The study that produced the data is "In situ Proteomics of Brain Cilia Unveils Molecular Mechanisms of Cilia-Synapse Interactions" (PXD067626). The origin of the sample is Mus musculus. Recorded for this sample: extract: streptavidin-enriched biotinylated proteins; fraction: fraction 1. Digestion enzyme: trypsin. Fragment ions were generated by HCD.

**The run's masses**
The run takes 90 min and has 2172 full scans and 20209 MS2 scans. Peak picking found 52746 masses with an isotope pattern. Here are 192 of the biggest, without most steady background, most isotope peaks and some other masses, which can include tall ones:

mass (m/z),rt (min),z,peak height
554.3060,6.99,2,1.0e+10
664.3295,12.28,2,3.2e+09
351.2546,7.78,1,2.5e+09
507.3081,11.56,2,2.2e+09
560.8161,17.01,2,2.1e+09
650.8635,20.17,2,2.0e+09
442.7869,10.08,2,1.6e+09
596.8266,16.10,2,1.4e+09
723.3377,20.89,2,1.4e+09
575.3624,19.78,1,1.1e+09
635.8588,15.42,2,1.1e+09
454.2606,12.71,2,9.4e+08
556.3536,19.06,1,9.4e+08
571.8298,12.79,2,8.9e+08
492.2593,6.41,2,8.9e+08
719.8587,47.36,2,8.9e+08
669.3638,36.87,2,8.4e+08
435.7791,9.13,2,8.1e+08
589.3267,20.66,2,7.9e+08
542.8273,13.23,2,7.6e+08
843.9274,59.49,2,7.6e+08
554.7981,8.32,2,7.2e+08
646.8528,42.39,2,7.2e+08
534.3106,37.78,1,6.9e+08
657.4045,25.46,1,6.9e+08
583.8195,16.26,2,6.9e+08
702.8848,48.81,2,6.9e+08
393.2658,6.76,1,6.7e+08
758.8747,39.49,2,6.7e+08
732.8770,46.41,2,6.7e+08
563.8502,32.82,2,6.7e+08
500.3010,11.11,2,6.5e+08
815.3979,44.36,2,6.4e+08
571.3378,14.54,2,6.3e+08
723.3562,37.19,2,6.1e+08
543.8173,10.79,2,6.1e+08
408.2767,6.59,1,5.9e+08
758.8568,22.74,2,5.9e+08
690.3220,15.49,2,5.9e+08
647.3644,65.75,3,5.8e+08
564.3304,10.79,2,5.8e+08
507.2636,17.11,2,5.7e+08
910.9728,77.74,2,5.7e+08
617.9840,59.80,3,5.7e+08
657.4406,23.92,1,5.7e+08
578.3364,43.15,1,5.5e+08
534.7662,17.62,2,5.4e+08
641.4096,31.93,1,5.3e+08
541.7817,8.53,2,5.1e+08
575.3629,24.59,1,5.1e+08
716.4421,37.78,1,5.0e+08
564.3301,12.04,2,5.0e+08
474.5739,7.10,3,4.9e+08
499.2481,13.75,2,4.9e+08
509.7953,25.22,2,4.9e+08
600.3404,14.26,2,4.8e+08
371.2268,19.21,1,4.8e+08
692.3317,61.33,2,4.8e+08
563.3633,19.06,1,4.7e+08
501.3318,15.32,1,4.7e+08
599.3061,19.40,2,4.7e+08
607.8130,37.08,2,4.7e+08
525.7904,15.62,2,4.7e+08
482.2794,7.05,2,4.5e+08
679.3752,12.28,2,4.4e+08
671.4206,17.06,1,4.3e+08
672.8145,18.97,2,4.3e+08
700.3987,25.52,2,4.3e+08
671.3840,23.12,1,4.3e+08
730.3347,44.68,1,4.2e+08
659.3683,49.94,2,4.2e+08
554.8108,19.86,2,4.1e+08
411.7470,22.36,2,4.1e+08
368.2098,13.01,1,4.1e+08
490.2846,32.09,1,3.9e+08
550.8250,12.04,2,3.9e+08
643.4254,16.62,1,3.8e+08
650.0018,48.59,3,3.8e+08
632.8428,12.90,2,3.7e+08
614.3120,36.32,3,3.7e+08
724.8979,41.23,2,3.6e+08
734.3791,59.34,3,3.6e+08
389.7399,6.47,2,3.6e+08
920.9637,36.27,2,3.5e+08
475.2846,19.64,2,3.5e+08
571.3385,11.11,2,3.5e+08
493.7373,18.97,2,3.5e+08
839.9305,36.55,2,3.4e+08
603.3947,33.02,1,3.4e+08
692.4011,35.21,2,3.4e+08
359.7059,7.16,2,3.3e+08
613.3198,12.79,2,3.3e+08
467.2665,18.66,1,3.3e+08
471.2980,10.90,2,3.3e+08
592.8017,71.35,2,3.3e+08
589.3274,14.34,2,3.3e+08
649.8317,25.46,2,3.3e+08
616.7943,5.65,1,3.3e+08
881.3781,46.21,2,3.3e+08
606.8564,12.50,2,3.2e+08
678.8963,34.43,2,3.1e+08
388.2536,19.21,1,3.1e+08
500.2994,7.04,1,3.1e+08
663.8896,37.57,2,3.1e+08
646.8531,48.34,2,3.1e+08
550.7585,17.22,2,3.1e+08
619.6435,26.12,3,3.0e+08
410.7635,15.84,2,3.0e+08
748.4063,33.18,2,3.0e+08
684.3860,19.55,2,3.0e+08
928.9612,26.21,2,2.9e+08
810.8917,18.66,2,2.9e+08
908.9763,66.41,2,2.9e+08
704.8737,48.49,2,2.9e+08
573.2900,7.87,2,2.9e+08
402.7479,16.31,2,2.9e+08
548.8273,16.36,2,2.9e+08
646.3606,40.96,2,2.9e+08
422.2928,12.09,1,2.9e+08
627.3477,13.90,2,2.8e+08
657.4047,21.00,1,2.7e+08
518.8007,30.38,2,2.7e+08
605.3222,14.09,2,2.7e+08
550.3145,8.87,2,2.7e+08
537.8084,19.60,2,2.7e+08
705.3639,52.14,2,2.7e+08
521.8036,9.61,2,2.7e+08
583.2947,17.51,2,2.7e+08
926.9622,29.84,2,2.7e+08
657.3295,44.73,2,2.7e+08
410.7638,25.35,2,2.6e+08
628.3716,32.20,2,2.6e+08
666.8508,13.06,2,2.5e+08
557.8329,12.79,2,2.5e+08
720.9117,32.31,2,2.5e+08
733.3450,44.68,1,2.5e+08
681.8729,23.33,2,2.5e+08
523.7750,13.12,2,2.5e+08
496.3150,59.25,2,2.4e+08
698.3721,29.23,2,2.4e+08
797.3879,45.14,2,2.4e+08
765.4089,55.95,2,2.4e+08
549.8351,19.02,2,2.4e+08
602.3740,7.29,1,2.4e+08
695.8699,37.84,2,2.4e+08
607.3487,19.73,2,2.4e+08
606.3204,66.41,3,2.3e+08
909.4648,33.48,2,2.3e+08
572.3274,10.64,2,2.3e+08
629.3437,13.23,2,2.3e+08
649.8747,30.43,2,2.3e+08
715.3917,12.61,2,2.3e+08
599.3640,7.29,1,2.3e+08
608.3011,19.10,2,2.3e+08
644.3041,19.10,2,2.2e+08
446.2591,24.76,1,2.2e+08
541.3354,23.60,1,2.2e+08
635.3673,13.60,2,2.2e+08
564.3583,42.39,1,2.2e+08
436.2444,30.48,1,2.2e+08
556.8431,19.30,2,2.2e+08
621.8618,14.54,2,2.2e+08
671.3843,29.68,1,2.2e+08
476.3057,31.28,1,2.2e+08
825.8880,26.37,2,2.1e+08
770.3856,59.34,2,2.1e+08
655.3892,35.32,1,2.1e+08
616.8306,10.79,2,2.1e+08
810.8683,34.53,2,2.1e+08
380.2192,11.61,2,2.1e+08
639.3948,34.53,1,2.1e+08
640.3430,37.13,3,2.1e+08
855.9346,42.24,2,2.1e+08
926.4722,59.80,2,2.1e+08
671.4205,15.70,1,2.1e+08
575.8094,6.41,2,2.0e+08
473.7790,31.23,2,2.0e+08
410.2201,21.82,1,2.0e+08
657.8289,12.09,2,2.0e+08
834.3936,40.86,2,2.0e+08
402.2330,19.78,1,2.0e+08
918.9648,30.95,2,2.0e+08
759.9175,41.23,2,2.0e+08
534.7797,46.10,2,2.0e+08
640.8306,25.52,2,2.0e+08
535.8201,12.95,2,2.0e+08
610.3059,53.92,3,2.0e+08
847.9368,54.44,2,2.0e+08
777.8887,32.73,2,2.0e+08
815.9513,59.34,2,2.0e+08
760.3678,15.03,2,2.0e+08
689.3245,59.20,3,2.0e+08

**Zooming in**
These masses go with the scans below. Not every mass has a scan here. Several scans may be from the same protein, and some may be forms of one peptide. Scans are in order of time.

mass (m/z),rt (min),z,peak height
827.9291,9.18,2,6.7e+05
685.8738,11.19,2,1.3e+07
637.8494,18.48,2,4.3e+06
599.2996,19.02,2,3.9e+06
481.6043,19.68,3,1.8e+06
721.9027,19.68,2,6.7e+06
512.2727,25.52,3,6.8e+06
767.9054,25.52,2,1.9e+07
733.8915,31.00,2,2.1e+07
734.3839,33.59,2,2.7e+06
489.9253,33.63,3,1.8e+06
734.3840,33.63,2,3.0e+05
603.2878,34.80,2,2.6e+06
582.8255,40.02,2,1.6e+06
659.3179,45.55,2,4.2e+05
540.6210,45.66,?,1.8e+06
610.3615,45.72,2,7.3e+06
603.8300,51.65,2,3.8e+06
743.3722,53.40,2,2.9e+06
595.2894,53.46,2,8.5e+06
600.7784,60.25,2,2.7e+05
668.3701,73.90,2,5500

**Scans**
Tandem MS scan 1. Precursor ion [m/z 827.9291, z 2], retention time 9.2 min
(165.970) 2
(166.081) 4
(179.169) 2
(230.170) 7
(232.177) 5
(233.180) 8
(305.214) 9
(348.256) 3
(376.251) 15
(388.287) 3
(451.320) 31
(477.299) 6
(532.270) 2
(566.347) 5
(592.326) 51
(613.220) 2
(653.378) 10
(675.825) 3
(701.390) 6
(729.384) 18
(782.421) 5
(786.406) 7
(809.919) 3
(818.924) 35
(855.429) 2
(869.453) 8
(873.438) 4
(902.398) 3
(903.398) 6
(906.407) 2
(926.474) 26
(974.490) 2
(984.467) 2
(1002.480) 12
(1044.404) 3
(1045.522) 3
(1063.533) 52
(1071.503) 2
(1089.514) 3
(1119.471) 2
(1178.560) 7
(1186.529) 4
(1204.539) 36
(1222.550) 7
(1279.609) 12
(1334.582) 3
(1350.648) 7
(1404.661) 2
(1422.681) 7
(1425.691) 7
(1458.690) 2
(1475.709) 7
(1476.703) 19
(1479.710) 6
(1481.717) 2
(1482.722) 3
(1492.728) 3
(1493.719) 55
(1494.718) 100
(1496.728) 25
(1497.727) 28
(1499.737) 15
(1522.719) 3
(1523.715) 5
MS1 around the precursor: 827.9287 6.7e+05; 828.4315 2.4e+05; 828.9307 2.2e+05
Best candidate: (tmtpro)-ATDHGSESDK(tmtpro) (prob. 99%)
Source protein: Dynamin-like GTPase OPA1, mitochondrial (Opa1, P58281)
Annotation:
305.214: cleaved tag
348.256: a_1
376.251: b_1
451.320: y_1
477.299: b_2
532.270: y_7 2+
566.347: y_2
592.326: b_3
653.378: y_3
701.390: a_4
729.384: b_4
782.421: y_4
786.406: b_5
818.924: prec-H2O 2+
855.429: b_6-H2O
869.453: y_5
873.438: b_6
926.474: y_6
974.490: a_7
984.467: b_7-H2O
1002.480: b_7
1045.522: y_7-H2O
1063.533: y_7
1071.503: b_8-H2O
1089.514: b_8
1178.560: y_8
1186.529: b_9-H2O
1204.539: b_9
1279.609: y_9

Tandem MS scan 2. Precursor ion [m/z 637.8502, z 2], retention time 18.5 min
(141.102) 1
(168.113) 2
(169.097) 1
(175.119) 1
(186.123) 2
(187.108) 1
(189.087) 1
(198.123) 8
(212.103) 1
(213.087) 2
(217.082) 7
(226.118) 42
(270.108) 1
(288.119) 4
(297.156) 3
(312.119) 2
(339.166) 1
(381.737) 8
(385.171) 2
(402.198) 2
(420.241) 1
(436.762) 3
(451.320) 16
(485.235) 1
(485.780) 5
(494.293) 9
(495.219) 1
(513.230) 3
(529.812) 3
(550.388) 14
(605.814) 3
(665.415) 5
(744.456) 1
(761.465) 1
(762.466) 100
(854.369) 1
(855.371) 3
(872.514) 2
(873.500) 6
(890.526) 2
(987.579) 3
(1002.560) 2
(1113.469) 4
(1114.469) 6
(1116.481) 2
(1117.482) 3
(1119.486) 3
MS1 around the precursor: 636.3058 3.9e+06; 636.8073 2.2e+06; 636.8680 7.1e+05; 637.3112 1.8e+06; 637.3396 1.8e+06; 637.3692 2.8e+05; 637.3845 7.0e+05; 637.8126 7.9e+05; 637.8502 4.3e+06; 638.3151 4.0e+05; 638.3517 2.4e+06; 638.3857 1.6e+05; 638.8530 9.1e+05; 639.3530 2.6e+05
Best candidate: TDAPQPDVK(tmtpro) (prob. 99%)
Source protein: Calnexin (Canx, P35564)
Annotation:
141.102: int(AP-CO)
169.097: int(AP)
189.087: a_2
198.123: int(PQ-CO)
213.087: int(PD)
217.082: b_2
226.118: int(PQ)
270.108: b_3-H2O
288.119: b_3
297.156: int(APQ)
381.737: y_4 2+
385.171: b_4
436.762: y_5-H2O 2+
451.320: y_1
485.235: a_5
485.780: y_6-NH3 2+
494.293: y_6 2+
495.219: b_5-H2O
513.230: b_5
529.812: y_7 2+
550.388: y_2
665.415: y_3
744.456: y_4-H2O
762.466: y_4
872.514: y_5-H2O
873.500: y_5-NH3
890.526: y_5
987.579: y_6

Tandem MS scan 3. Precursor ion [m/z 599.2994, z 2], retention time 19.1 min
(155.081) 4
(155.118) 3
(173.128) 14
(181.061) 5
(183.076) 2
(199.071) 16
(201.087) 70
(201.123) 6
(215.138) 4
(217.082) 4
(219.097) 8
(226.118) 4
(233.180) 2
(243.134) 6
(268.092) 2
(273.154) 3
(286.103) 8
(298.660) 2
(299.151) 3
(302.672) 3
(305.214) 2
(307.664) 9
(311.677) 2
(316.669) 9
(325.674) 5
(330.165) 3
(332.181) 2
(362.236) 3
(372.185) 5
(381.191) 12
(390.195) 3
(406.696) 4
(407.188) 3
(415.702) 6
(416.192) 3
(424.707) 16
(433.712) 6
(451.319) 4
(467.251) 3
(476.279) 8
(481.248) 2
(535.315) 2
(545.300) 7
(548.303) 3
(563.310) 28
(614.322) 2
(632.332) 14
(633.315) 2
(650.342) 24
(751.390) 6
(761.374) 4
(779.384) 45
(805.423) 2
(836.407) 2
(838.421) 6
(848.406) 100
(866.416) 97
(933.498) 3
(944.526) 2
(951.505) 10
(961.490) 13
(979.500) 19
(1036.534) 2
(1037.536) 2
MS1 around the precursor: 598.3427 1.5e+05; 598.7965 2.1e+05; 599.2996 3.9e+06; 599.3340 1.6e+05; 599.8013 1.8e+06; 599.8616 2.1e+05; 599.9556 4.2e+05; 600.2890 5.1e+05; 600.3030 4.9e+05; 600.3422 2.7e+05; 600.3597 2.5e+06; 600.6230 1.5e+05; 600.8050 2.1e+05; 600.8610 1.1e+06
Best candidate: (tmtpro)-GNSSESIEA (prob. 99%)
Source protein: Dynamin-like GTPase OPA1, mitochondrial (Opa1, P58281)
Annotation:
173.128: int(SI-CO)
199.071: int(SE-H2O)
201.087: y_2-H2O
201.123: int(SI)
215.138: int(IE-CO)
217.082: int(SE)
219.097: y_2
243.134: int(IE)
305.214: cleaved tag
330.165: int(ESI)
332.181: y_3
362.236: b_1
476.279: b_2
535.315: a_3
545.300: b_3-H2O
563.310: b_3
632.332: b_4-H2O
633.315: b_4-NH3
650.342: b_4
751.390: a_5
761.374: b_5-H2O
779.384: b_5
838.421: a_6
848.406: b_6-H2O
866.416: b_6
951.505: a_7
961.490: b_7-H2O
979.500: b_7

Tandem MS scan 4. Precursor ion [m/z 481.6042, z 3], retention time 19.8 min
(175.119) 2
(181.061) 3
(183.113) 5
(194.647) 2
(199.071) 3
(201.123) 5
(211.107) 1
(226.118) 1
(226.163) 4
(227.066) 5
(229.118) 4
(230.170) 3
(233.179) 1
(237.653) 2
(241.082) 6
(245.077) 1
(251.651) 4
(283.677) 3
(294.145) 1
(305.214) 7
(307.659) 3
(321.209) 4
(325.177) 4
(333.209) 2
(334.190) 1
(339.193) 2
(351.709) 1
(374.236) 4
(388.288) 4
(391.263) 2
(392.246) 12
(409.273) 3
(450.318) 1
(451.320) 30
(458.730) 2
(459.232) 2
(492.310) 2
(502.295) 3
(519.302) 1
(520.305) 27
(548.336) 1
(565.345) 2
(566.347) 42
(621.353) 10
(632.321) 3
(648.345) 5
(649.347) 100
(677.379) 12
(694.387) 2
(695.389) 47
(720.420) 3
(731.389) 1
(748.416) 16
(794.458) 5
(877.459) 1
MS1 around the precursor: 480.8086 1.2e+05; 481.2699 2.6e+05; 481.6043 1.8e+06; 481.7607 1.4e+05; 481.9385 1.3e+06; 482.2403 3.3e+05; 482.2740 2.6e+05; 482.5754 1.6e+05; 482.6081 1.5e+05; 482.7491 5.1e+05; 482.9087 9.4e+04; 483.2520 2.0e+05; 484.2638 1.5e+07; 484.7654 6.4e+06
Best candidate: (tmtpro)-SQEVEDK(tmtpro) (prob. 99%)
Source protein: Kinesin-1 heavy chain (Kif5b, Q61768) (or a close relative)
Annotation:
201.123: int(EV-CO)
211.107: int(EV-H2O)
226.163: y_1 2+
227.066: int(ED-H2O)
229.118: int(EV)
245.077: int(ED)
283.677: y_2 2+
305.214: cleaved tag
339.193: y_3-H2O 2+
392.246: b_1
451.320: y_1
492.310: a_2
502.295: b_2-H2O
520.305: b_2
548.336: y_2-H2O
566.347: y_2
621.353: a_3
632.321: b_3-NH3
649.347: b_3
677.379: y_3-H2O
695.389: y_3
720.420: a_4
731.389: b_4-NH3
748.416: b_4
794.458: y_4
877.459: b_5

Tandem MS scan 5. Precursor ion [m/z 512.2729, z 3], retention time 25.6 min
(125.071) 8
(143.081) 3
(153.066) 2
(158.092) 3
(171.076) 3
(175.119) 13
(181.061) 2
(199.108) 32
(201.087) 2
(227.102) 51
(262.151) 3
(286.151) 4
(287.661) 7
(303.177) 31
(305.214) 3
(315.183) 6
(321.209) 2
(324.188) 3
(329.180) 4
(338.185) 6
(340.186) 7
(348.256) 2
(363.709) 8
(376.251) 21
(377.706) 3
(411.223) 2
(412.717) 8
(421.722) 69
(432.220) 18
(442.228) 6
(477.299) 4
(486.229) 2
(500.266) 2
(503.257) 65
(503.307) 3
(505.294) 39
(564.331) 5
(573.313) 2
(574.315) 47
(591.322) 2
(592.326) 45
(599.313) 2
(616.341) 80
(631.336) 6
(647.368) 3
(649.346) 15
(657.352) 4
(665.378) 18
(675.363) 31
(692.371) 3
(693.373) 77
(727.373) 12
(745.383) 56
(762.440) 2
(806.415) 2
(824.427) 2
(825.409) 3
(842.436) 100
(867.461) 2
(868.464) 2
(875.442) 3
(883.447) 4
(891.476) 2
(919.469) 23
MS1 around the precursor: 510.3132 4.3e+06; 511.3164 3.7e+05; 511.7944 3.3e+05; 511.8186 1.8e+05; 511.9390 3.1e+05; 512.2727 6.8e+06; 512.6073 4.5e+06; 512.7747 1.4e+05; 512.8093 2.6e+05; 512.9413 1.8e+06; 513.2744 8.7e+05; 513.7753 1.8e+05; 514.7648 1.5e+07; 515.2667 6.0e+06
Best candidate: (tmtpro)-AESTPEIAEQR (prob. 99%)
Source protein: COP9 signalosome complex subunit 1 (Gps1, Q99LD4)
Annotation:
158.092: y_1-NH3
175.119: y_1
199.108: int(TP)
201.087: int(AE)
227.102: int(PE)
286.151: y_2-NH3
303.177: y_2
305.214: cleaved tag
340.186: int(PEI)
348.256: a_1
376.251: b_1
411.223: int(PEIA)
412.717: y_7-H2O 2+
421.722: y_7 2+
432.220: y_3
442.228: int(IAEQ)
477.299: a_2
486.229: y_4-NH3
503.257: y_4
505.294: b_2
564.331: a_3
574.315: b_3-H2O
592.326: b_3
599.313: y_5-NH3
616.341: y_5
665.378: a_4
675.363: b_4-H2O
693.373: b_4
727.373: y_6-H2O
745.383: y_6
824.427: y_7-H2O
825.409: y_7-NH3
842.436: y_7
891.476: a_6
919.469: b_6

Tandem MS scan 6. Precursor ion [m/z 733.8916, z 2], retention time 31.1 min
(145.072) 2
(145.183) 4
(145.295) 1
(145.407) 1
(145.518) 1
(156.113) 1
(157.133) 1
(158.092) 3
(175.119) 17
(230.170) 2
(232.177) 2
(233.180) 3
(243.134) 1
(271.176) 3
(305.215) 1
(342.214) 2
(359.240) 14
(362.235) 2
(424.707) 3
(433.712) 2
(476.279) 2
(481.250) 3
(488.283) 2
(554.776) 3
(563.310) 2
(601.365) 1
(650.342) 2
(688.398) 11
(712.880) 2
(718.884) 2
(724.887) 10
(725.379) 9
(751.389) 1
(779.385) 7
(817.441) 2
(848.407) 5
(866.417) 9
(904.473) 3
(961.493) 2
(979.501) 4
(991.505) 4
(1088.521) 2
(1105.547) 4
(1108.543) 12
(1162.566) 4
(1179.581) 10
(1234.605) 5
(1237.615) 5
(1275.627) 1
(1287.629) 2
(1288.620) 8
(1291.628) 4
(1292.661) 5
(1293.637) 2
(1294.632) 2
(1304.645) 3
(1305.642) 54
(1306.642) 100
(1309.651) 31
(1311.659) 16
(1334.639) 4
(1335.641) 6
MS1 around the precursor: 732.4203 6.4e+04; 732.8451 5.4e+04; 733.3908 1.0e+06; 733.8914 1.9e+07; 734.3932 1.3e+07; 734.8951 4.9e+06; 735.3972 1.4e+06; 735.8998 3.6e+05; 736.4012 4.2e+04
Relative to scan 3, the neutral mass is about 269.18 Da heavier. Recurring here: scan 3's b_1, b_2, b_3, b_4, b_5, b_6 and b_7. Shifted by that mass: scan 3's y_2 to 488.283 (y_4 here), y_3 to 601.365 (y_5 here).
Best candidate: (tmtpro)-GNSSESIEAIR (prob. 99%)
Source protein: Dynamin-like GTPase OPA1, mitochondrial (Opa1, P58281)
Annotation:
158.092: y_1-NH3
175.119: y_1
271.176: y_2-NH3
305.215: cleaved tag
342.214: y_3-NH3
359.240: y_3
362.235: b_1
476.279: b_2
488.283: y_4
563.310: b_3
601.365: y_5
650.342: b_4
688.398: y_6
724.887: prec-H2O 2+
725.379: prec-NH3 2+
751.389: a_5
779.385: b_5
817.441: y_7
848.407: b_6-H2O
866.417: b_6
904.473: y_8
961.493: b_7-H2O
979.501: b_7
991.505: y_9
1088.521: y_10-NH3
1105.547: y_10
1108.543: b_8
1179.581: b_9
1275.627: b_10-NH3
1292.661: b_10

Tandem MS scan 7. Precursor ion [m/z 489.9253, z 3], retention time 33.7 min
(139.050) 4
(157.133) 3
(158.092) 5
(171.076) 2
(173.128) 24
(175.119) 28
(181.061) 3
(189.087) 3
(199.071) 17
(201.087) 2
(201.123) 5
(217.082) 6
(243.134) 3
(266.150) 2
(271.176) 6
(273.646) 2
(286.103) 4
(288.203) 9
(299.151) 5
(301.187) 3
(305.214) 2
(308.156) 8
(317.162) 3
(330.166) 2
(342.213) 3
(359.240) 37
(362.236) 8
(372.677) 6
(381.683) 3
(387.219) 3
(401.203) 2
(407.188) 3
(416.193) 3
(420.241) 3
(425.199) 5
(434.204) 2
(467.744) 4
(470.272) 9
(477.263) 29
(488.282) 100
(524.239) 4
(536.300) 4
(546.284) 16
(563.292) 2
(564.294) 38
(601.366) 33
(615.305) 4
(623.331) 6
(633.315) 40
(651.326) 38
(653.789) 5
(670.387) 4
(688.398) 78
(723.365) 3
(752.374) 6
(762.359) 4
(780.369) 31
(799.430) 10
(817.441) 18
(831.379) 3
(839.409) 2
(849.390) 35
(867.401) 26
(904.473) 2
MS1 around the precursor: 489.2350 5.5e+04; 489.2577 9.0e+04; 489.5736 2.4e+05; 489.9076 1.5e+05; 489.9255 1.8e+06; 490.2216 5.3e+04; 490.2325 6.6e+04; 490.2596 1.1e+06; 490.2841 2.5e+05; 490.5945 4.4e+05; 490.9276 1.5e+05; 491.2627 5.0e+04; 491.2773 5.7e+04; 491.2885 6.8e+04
Compared with scan 6, this peptide measures about 0.99 Da heavier. Recurring here: scan 6's b_1, y_1, y_3, y_4, y_5, y_6, y_7 and y_8. Moved by the same mass: that scan's b_2 to 477.263, b_3 to 564.294, b_4 to 651.326, b_5 to 780.369, b_6 to 867.401.
Best candidate: (tmtpro)-GN(deam)SSESIEAIR (prob. 99%)
Source protein: Dynamin-like GTPase OPA1, mitochondrial (Opa1, P58281)
Annotation:
158.092: y_1-NH3
173.128: int(SI-CO)
175.119: y_1
189.087: int(SE-CO)
199.071: int(SE-H2O)
201.087: int(EA)
201.123: int(SI)
217.082: int(SE)
243.134: int(IE)
271.176: y_2-NH3
288.203: y_2
301.187: y_5 2+
305.214: cleaved tag
330.166: int(ESI)
342.213: y_3-NH3
359.240: y_3
362.236: b_1
401.203: int(SIEA)
470.272: y_4-H2O
477.263: b_2
488.282: y_4
536.300: a_3
546.284: b_3-H2O
564.294: b_3
601.366: y_5
623.331: a_4
633.315: b_4-H2O
651.326: b_4
670.387: y_6-H2O
688.398: y_6
752.374: a_5
762.359: b_5-H2O
780.369: b_5
799.430: y_7-H2O
817.441: y_7
839.409: a_6
849.390: b_6-H2O
867.401: b_6
904.473: y_8

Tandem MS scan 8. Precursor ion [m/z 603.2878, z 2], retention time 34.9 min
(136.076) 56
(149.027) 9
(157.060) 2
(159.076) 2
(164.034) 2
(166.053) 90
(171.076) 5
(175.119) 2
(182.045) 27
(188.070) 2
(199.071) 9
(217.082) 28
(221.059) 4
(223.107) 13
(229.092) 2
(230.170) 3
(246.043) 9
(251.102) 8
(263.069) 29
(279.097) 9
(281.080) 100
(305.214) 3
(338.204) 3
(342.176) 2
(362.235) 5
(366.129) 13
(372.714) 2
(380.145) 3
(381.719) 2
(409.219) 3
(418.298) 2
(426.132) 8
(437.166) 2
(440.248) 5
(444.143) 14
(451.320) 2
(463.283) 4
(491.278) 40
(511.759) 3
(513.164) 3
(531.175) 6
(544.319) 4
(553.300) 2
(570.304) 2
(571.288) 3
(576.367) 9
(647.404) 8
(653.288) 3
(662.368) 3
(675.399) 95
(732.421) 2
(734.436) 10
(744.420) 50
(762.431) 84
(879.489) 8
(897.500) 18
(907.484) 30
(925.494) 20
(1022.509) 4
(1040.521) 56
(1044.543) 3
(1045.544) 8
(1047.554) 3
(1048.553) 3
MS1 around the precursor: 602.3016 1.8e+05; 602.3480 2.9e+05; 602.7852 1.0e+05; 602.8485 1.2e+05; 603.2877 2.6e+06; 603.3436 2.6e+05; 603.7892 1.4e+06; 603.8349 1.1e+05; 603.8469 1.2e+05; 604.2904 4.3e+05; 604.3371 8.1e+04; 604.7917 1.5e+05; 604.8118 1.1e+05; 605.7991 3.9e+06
Best candidate: (tmtpro)-GELASYDM(ox) (prob. 99%)
Source protein: Isocitrate dehydrogenase [NAD] subunit, mitochondrial (Idh3b, Q91VA7)
Annotation:
136.076: imm(Y)
159.076: int(AS)
166.053: y_1
217.082: y_2-CH4SO
223.107: int(SY-CO)
251.102: int(SY)
263.069: y_2-H2O
279.097: int(YD)
281.080: y_2
305.214: cleaved tag
362.235: b_1
366.129: int(SYD)
380.145: y_3-CH4SO
426.132: y_3-H2O
437.166: int(ASYD)
444.143: y_3
463.283: a_2
491.278: b_2
513.164: y_4-H2O
531.175: y_4
571.288: prec-CH4SO 2+
576.367: a_3
647.404: a_4
675.399: b_4
734.436: a_5
744.420: b_5-H2O
762.431: b_5
897.500: a_6
907.484: b_6-H2O
925.494: b_6
1022.509: b_7-H2O
1040.521: b_7

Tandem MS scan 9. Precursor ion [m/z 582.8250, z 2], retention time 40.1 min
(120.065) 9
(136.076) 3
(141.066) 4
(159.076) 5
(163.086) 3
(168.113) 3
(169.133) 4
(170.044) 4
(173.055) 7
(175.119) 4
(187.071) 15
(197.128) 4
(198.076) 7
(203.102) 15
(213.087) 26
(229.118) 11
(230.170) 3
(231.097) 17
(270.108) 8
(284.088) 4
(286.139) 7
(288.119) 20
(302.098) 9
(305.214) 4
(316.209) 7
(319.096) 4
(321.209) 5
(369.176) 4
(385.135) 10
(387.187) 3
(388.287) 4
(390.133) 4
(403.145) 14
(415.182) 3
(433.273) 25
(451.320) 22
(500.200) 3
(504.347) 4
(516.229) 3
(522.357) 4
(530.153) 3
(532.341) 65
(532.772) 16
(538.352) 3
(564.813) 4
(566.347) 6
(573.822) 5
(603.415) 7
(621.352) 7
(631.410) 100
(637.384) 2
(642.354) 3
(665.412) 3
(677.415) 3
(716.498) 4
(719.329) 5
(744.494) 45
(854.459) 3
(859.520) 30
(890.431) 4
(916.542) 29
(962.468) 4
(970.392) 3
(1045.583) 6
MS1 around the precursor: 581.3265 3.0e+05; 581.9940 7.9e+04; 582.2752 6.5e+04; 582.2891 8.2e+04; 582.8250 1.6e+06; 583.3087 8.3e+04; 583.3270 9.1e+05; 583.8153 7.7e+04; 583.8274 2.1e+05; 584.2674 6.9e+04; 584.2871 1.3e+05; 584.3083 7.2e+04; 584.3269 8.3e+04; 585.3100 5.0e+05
Best candidate: (tmtpro)-QVVIDGET (prob. 99%)
Source protein: GTPase KRas (Kras, P32883) (or a close relative)
Annotation:
120.065: y_1
159.076: int(GE-CO)
173.055: int(DG)
187.071: int(GE)
229.118: int(ID)
231.097: y_2-H2O
284.088: int(DGE-H2O)
286.139: int(IDG)
288.119: y_3-H2O
302.098: int(DGE)
305.214: cleaved tag
403.145: y_4-H2O
415.182: int(IDGE)
433.273: b_1
504.347: a_2
516.229: y_5-H2O
532.341: b_2
573.822: prec-H2O 2+
603.415: a_3
631.410: b_3
716.498: a_4
744.494: b_4
859.520: b_5
916.542: b_6
1045.583: b_7

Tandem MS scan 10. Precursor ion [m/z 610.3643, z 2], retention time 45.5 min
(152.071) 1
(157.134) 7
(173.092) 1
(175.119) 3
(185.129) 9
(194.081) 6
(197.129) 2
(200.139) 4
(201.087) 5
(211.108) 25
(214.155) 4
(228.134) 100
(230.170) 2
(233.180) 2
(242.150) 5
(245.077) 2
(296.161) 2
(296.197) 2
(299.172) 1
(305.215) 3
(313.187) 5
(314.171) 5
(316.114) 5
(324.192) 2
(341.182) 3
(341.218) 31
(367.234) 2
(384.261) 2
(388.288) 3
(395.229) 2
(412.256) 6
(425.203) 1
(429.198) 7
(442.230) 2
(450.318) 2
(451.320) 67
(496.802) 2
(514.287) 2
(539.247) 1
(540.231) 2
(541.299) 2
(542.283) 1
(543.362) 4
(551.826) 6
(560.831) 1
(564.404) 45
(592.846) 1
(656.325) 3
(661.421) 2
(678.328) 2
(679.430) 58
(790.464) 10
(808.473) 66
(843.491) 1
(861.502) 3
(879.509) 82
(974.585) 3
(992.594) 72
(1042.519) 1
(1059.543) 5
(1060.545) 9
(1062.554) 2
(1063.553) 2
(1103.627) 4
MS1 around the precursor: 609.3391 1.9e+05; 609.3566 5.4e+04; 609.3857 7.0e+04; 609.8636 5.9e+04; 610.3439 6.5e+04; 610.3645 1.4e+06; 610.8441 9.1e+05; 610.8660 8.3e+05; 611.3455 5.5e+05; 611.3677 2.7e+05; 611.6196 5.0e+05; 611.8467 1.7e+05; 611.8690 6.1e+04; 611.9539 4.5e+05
Best candidate: VQLAEDLK(tmtpro) (prob. 99%)
Source protein: Dynamin-like GTPase OPA1, mitochondrial (Opa1, P58281)
Annotation:
157.134: int(LA-CO)
173.092: int(AE-CO)
185.129: int(LA)
200.139: a_2
201.087: int(AE)
211.108: b_2-NH3
214.155: int(QL-CO)
228.134: b_2
242.150: int(QL)
245.077: int(ED)
296.161: int(LAE-H2O)
305.215: cleaved tag
313.187: int(QLA)
314.171: int(LAE)
316.114: int(AED)
324.192: b_3-NH3
341.218: b_3
384.261: a_4
395.229: b_4-NH3
412.256: b_4
429.198: int(LAED)
442.230: int(QLAE)
451.320: y_1
496.802: y_6 2+
541.299: b_5
551.826: y_7-H2O 2+
560.831: y_7 2+
564.404: y_2
656.325: b_6
661.421: y_3-H2O
679.430: y_3
790.464: y_4-H2O
808.473: y_4
861.502: y_5-H2O
879.509: y_5
974.585: y_6-H2O
992.594: y_6
1103.627: y_7-NH3

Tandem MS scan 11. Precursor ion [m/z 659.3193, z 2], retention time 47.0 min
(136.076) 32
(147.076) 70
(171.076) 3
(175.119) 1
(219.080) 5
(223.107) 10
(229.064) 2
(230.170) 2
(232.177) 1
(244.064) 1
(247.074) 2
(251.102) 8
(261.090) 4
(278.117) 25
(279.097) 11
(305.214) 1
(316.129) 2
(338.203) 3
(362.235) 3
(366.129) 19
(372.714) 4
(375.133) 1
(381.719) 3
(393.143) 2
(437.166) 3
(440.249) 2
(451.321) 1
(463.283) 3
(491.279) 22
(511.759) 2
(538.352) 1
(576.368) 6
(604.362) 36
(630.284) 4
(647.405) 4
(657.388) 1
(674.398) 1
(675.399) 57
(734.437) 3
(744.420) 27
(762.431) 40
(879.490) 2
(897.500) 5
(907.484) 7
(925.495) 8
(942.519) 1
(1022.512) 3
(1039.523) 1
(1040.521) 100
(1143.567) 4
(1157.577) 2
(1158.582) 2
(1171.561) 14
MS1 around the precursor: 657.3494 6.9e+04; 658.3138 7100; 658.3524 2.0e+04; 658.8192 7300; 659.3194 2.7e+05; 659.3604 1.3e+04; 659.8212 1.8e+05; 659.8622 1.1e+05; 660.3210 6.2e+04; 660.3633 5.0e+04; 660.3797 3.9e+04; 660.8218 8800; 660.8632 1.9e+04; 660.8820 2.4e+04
Compared with scan 8, the neutral mass is about 112.06 Da heavier. Recurring here: that scan's b_1, b_2, b_4, b_5, b_6 and b_7. Shifted by that mass: scan 8's y_1 to 278.117 (y_2 here), y_2 to 393.143 (y_3 here).
Best candidate: (tmtpro)-GELASYDMQ (prob. 99%)
Source protein: Isocitrate dehydrogenase [NAD] subunit, mitochondrial (Idh3b, Q91VA7)
Annotation:
136.076: imm(Y)
147.076: y_1
219.080: int(DM-CO)
223.107: int(SY-CO)
247.074: int(DM)
251.102: int(SY)
261.090: y_2-NH3
278.117: y_2
279.097: int(YD)
305.214: cleaved tag
362.235: b_1
366.129: int(SYD)
375.133: y_3-H2O
393.143: y_3
437.166: int(ASYD)
463.283: a_2
491.279: b_2
576.368: a_3
604.362: b_3
647.405: a_4
657.388: b_4-H2O
675.399: b_4
734.437: a_5
744.420: b_5-H2O
762.431: b_5
897.500: a_6
907.484: b_6-H2O
925.495: b_6
1022.512: b_7-H2O
1040.521: b_7
1143.567: a_8
1171.561: b_8

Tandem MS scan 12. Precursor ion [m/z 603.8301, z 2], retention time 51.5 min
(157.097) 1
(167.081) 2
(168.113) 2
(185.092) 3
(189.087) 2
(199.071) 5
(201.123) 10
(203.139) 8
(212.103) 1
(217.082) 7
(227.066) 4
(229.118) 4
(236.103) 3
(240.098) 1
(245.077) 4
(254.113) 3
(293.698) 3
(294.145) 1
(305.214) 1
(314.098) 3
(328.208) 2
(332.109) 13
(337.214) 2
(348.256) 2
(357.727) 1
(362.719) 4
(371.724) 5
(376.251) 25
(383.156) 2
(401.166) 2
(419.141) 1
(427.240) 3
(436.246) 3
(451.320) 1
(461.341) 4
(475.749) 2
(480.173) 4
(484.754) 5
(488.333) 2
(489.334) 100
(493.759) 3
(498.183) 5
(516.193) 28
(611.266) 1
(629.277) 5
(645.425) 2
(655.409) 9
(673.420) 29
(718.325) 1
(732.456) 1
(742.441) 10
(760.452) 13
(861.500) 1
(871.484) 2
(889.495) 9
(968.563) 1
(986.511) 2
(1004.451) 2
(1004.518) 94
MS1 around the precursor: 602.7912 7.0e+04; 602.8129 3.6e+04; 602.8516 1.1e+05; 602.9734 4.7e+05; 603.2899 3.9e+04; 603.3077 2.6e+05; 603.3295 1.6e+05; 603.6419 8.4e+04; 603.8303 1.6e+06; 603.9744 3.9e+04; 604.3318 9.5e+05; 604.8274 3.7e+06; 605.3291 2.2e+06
Best candidate: (tmtpro)-ALPSSEDLA (prob. 99%)
Source protein: Dynamin-like GTPase OPA1, mitochondrial (Opa1, P58281)
Annotation:
157.097: int(PS-CO)
167.081: int(PS-H2O)
185.092: int(PS)
189.087: int(SE-CO)
199.071: int(SE-H2O)
201.123: int(DL-CO)
203.139: y_2
217.082: int(SE)
227.066: int(ED-H2O)
229.118: int(DL)
245.077: int(ED)
305.214: cleaved tag
314.098: int(SED-H2O)
332.109: int(SED)
348.256: a_1
376.251: b_1
401.166: int(PSSE)
419.141: int(SSED)
461.341: a_2
489.334: b_2
516.193: int(PSSED)
629.277: int(PSSEDL)
645.425: a_4
655.409: b_4-H2O
673.420: b_4
718.325: y_7
732.456: a_5
742.441: b_5-H2O
760.452: b_5
861.500: a_6
871.484: b_6-H2O
889.495: b_6
986.511: b_7-H2O
1004.518: b_7

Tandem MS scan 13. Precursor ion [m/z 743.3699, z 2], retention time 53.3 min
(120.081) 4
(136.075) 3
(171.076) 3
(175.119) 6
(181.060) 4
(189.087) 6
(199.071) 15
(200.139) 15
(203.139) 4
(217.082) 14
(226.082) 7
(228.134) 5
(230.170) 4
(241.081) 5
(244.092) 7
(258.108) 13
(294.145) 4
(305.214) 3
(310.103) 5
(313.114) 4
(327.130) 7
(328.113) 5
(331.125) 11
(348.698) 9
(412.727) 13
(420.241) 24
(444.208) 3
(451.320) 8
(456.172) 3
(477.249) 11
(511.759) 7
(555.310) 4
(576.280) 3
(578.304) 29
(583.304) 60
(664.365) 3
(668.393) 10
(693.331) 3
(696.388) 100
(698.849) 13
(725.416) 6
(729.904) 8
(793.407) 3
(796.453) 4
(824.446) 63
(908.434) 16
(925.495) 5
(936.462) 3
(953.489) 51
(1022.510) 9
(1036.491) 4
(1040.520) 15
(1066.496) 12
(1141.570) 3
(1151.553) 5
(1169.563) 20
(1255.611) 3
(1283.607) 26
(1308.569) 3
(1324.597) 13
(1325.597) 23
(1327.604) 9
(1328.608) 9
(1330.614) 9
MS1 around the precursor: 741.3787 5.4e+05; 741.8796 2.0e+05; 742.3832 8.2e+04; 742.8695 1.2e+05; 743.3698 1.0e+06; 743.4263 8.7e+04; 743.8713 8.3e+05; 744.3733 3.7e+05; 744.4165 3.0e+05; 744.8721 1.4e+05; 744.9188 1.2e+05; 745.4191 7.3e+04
Best candidate: (tmtpro)-DMIEDAGFQR (prob. 90%)
Source protein: 2-methoxy-6-polyprenyl-1,4-benzoquinol methylase, mitochondrial (Coq5, Q9CXI0)
Annotation:
120.081: imm(F)
175.119: y_1
305.214: cleaved tag
420.241: b_1
578.304: y_5
664.365: b_3
693.331: y_6
793.407: b_4
908.434: b_5
1036.491: b_7
1066.496: y_9

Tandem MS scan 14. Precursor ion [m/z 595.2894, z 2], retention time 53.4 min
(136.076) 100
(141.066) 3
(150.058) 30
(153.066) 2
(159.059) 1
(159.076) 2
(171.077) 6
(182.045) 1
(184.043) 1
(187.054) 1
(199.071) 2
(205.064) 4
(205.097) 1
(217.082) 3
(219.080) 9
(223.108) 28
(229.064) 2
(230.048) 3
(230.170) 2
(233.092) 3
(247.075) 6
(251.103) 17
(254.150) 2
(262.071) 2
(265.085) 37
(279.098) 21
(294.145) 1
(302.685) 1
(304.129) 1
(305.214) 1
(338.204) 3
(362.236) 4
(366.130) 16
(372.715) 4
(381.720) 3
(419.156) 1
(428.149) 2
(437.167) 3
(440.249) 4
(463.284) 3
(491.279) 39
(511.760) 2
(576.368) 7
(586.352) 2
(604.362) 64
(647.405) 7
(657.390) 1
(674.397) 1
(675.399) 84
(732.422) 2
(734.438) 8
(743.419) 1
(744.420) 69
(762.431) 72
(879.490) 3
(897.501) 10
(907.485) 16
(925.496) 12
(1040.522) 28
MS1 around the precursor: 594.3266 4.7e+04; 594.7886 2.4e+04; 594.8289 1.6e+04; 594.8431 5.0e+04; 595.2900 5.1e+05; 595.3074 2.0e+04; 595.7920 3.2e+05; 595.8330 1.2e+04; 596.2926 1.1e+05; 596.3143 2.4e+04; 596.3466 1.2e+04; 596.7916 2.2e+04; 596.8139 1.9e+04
Compared with scan 8, this peptide measures about 16.00 Da lighter. Shared peaks include that scan's b_1, b_2, b_4, b_5, b_6 and b_7. Moved by the same mass: scan 8's y_1 to 150.058, y_2 to 265.085, y_3 to 428.149.
Best candidate: (tmtpro)-GELASYDM (prob. 99%)
Source protein: Isocitrate dehydrogenase [NAD] subunit, mitochondrial (Idh3b, Q91VA7)
Annotation:
136.076: imm(Y)
141.066: int(AS-H2O)
150.058: y_1
159.076: int(AS)
223.108: int(SY-CO)
233.092: int(SY-H2O)
247.075: y_2-H2O
251.103: int(SY)
265.085: y_2
279.098: int(YD)
305.214: cleaved tag
362.236: b_1
366.130: int(SYD)
428.149: y_3
437.167: int(ASYD)
463.284: a_2
491.279: b_2
576.368: a_3
586.352: b_3-H2O
604.362: b_3
647.405: a_4
657.390: b_4-H2O
675.399: b_4
734.438: a_5
744.420: b_5-H2O
762.431: b_5
897.501: a_6
907.485: b_6-H2O
925.496: b_6
1040.522: b_7

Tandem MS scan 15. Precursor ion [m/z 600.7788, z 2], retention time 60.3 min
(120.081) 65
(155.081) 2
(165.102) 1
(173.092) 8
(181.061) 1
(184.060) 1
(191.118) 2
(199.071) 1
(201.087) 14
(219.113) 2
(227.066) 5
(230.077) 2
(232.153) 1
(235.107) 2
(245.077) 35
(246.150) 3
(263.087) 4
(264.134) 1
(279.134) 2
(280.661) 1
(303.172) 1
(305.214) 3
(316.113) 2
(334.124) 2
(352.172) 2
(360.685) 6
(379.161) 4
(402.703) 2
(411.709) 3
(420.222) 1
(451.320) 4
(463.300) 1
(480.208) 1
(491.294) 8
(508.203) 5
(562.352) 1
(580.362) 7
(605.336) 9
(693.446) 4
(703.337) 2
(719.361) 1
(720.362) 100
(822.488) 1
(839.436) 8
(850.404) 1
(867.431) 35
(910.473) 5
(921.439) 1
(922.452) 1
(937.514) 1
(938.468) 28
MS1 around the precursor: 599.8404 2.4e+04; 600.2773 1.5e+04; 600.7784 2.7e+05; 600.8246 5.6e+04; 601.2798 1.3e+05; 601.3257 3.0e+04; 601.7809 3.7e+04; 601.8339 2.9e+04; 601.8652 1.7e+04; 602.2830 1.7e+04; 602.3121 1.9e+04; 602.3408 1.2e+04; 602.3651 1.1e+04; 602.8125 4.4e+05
Best candidate: (tmtpro)-WNDFAED (prob. 98%)
Source protein: Dynamin-like GTPase OPA1, mitochondrial (Opa1, P58281)
Annotation:
120.081: imm(F)
173.092: int(AE-CO)
191.118: int(FA-CO)
201.087: int(AE)
219.113: int(FA)
230.077: int(ND)
245.077: y_2-H2O
263.087: y_2
305.214: cleaved tag
316.113: y_3-H2O
334.124: y_3
463.300: a_1
491.294: b_1
605.336: b_2
703.337: b_3-NH3
720.362: b_3
839.436: a_4
850.404: b_4-NH3
867.431: b_4
910.473: a_5
921.439: b_5-NH3
938.468: b_5

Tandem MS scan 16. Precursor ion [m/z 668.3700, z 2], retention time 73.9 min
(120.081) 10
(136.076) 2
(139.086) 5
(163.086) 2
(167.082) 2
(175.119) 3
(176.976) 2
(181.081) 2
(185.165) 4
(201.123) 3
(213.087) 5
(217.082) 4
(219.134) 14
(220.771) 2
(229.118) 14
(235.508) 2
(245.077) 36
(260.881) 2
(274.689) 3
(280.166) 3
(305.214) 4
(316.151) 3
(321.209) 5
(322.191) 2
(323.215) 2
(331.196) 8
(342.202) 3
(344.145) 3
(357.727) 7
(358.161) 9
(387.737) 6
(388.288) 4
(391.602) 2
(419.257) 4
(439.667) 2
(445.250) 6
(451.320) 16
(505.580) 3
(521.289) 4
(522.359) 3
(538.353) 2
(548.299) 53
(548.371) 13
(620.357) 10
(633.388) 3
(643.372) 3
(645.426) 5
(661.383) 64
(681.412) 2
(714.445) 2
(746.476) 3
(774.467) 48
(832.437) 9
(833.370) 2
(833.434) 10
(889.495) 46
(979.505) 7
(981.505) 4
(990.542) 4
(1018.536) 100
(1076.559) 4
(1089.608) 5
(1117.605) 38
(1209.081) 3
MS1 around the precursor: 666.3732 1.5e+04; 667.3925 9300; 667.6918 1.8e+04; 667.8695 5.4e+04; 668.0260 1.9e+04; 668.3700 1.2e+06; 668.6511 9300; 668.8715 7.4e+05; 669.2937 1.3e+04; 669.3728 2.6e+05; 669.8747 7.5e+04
Best candidate: (tmtpro)-NEILDEVIS (prob. 99%)
Source protein: Dynamin-like GTPase OPA1, mitochondrial (Opa1, P58281)
Annotation:
201.123: y_2-H2O
217.082: int(DE-CO)
219.134: y_2
229.118: int(LD)
245.077: int(DE)
305.214: cleaved tag
342.202: int(ILD)
344.145: int(DEV)
358.161: int(LDE)
419.257: b_1
548.299: b_2
633.388: a_3
643.372: b_3-H2O
661.383: b_3
746.476: a_4
774.467: b_4
889.495: b_5
990.542: a_6
1018.536: b_6
1089.608: a_7
1117.605: b_7

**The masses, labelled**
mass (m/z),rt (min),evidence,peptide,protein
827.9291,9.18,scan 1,(tmtpro)-ATDHGSESDK(tmtpro),Opa1
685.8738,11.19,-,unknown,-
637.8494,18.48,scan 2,TDAPQPDVK(tmtpro),Canx
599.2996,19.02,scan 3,(tmtpro)-GNSSESIEA,Opa1
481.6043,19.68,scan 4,(tmtpro)-SQEVEDK(tmtpro),Kif5b (or a close relative)
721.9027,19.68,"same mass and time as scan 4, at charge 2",(tmtpro)-SQEVEDK(tmtpro),Kif5b (or a close relative)
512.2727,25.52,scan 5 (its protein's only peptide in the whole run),(tmtpro)-AESTPEIAEQR,Gps1 (rests on one peptide)
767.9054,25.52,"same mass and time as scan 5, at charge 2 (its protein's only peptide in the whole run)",(tmtpro)-AESTPEIAEQR,Gps1 (rests on one peptide)
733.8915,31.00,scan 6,(tmtpro)-GNSSESIEAIR,Opa1
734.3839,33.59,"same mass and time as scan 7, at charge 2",(tmtpro)-GN(deam)SSESIEAIR,Opa1
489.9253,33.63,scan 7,(tmtpro)-GN(deam)SSESIEAIR,Opa1
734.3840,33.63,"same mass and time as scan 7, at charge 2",(tmtpro)-GN(deam)SSESIEAIR,Opa1
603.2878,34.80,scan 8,(tmtpro)-GELASYDM(ox),Idh3b
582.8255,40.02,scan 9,(tmtpro)-QVVIDGET,Kras (or a close relative)
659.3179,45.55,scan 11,(tmtpro)-GELASYDMQ,Idh3b
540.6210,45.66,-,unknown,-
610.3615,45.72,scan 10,VQLAEDLK(tmtpro),Opa1
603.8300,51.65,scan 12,(tmtpro)-ALPSSEDLA,Opa1
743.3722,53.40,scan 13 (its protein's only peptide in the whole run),(tmtpro)-DMIEDAGFQR,Coq5 (rests on one peptide)
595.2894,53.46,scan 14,(tmtpro)-GELASYDM,Idh3b
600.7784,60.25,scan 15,(tmtpro)-WNDFAED,Opa1
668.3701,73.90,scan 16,(tmtpro)-NEILDEVIS,Opa1

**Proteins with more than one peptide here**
- Scans 1, 3, 6, 7, 10, 12, 15 and 16: 7 peptides of Dynamin-like GTPase OPA1, mitochondrial (Opa1, P58281). These scans cover residues 155-163, 195-204, 506-516, 599-607, 714-720 and 933-940 of its 960 residues.
- Scans 8, 11 and 14: 2 peptides of Isocitrate dehydrogenase [NAD] subunit, mitochondrial (Idh3b, Q91VA7). These scans cover residues 122-130 of its 384 residues.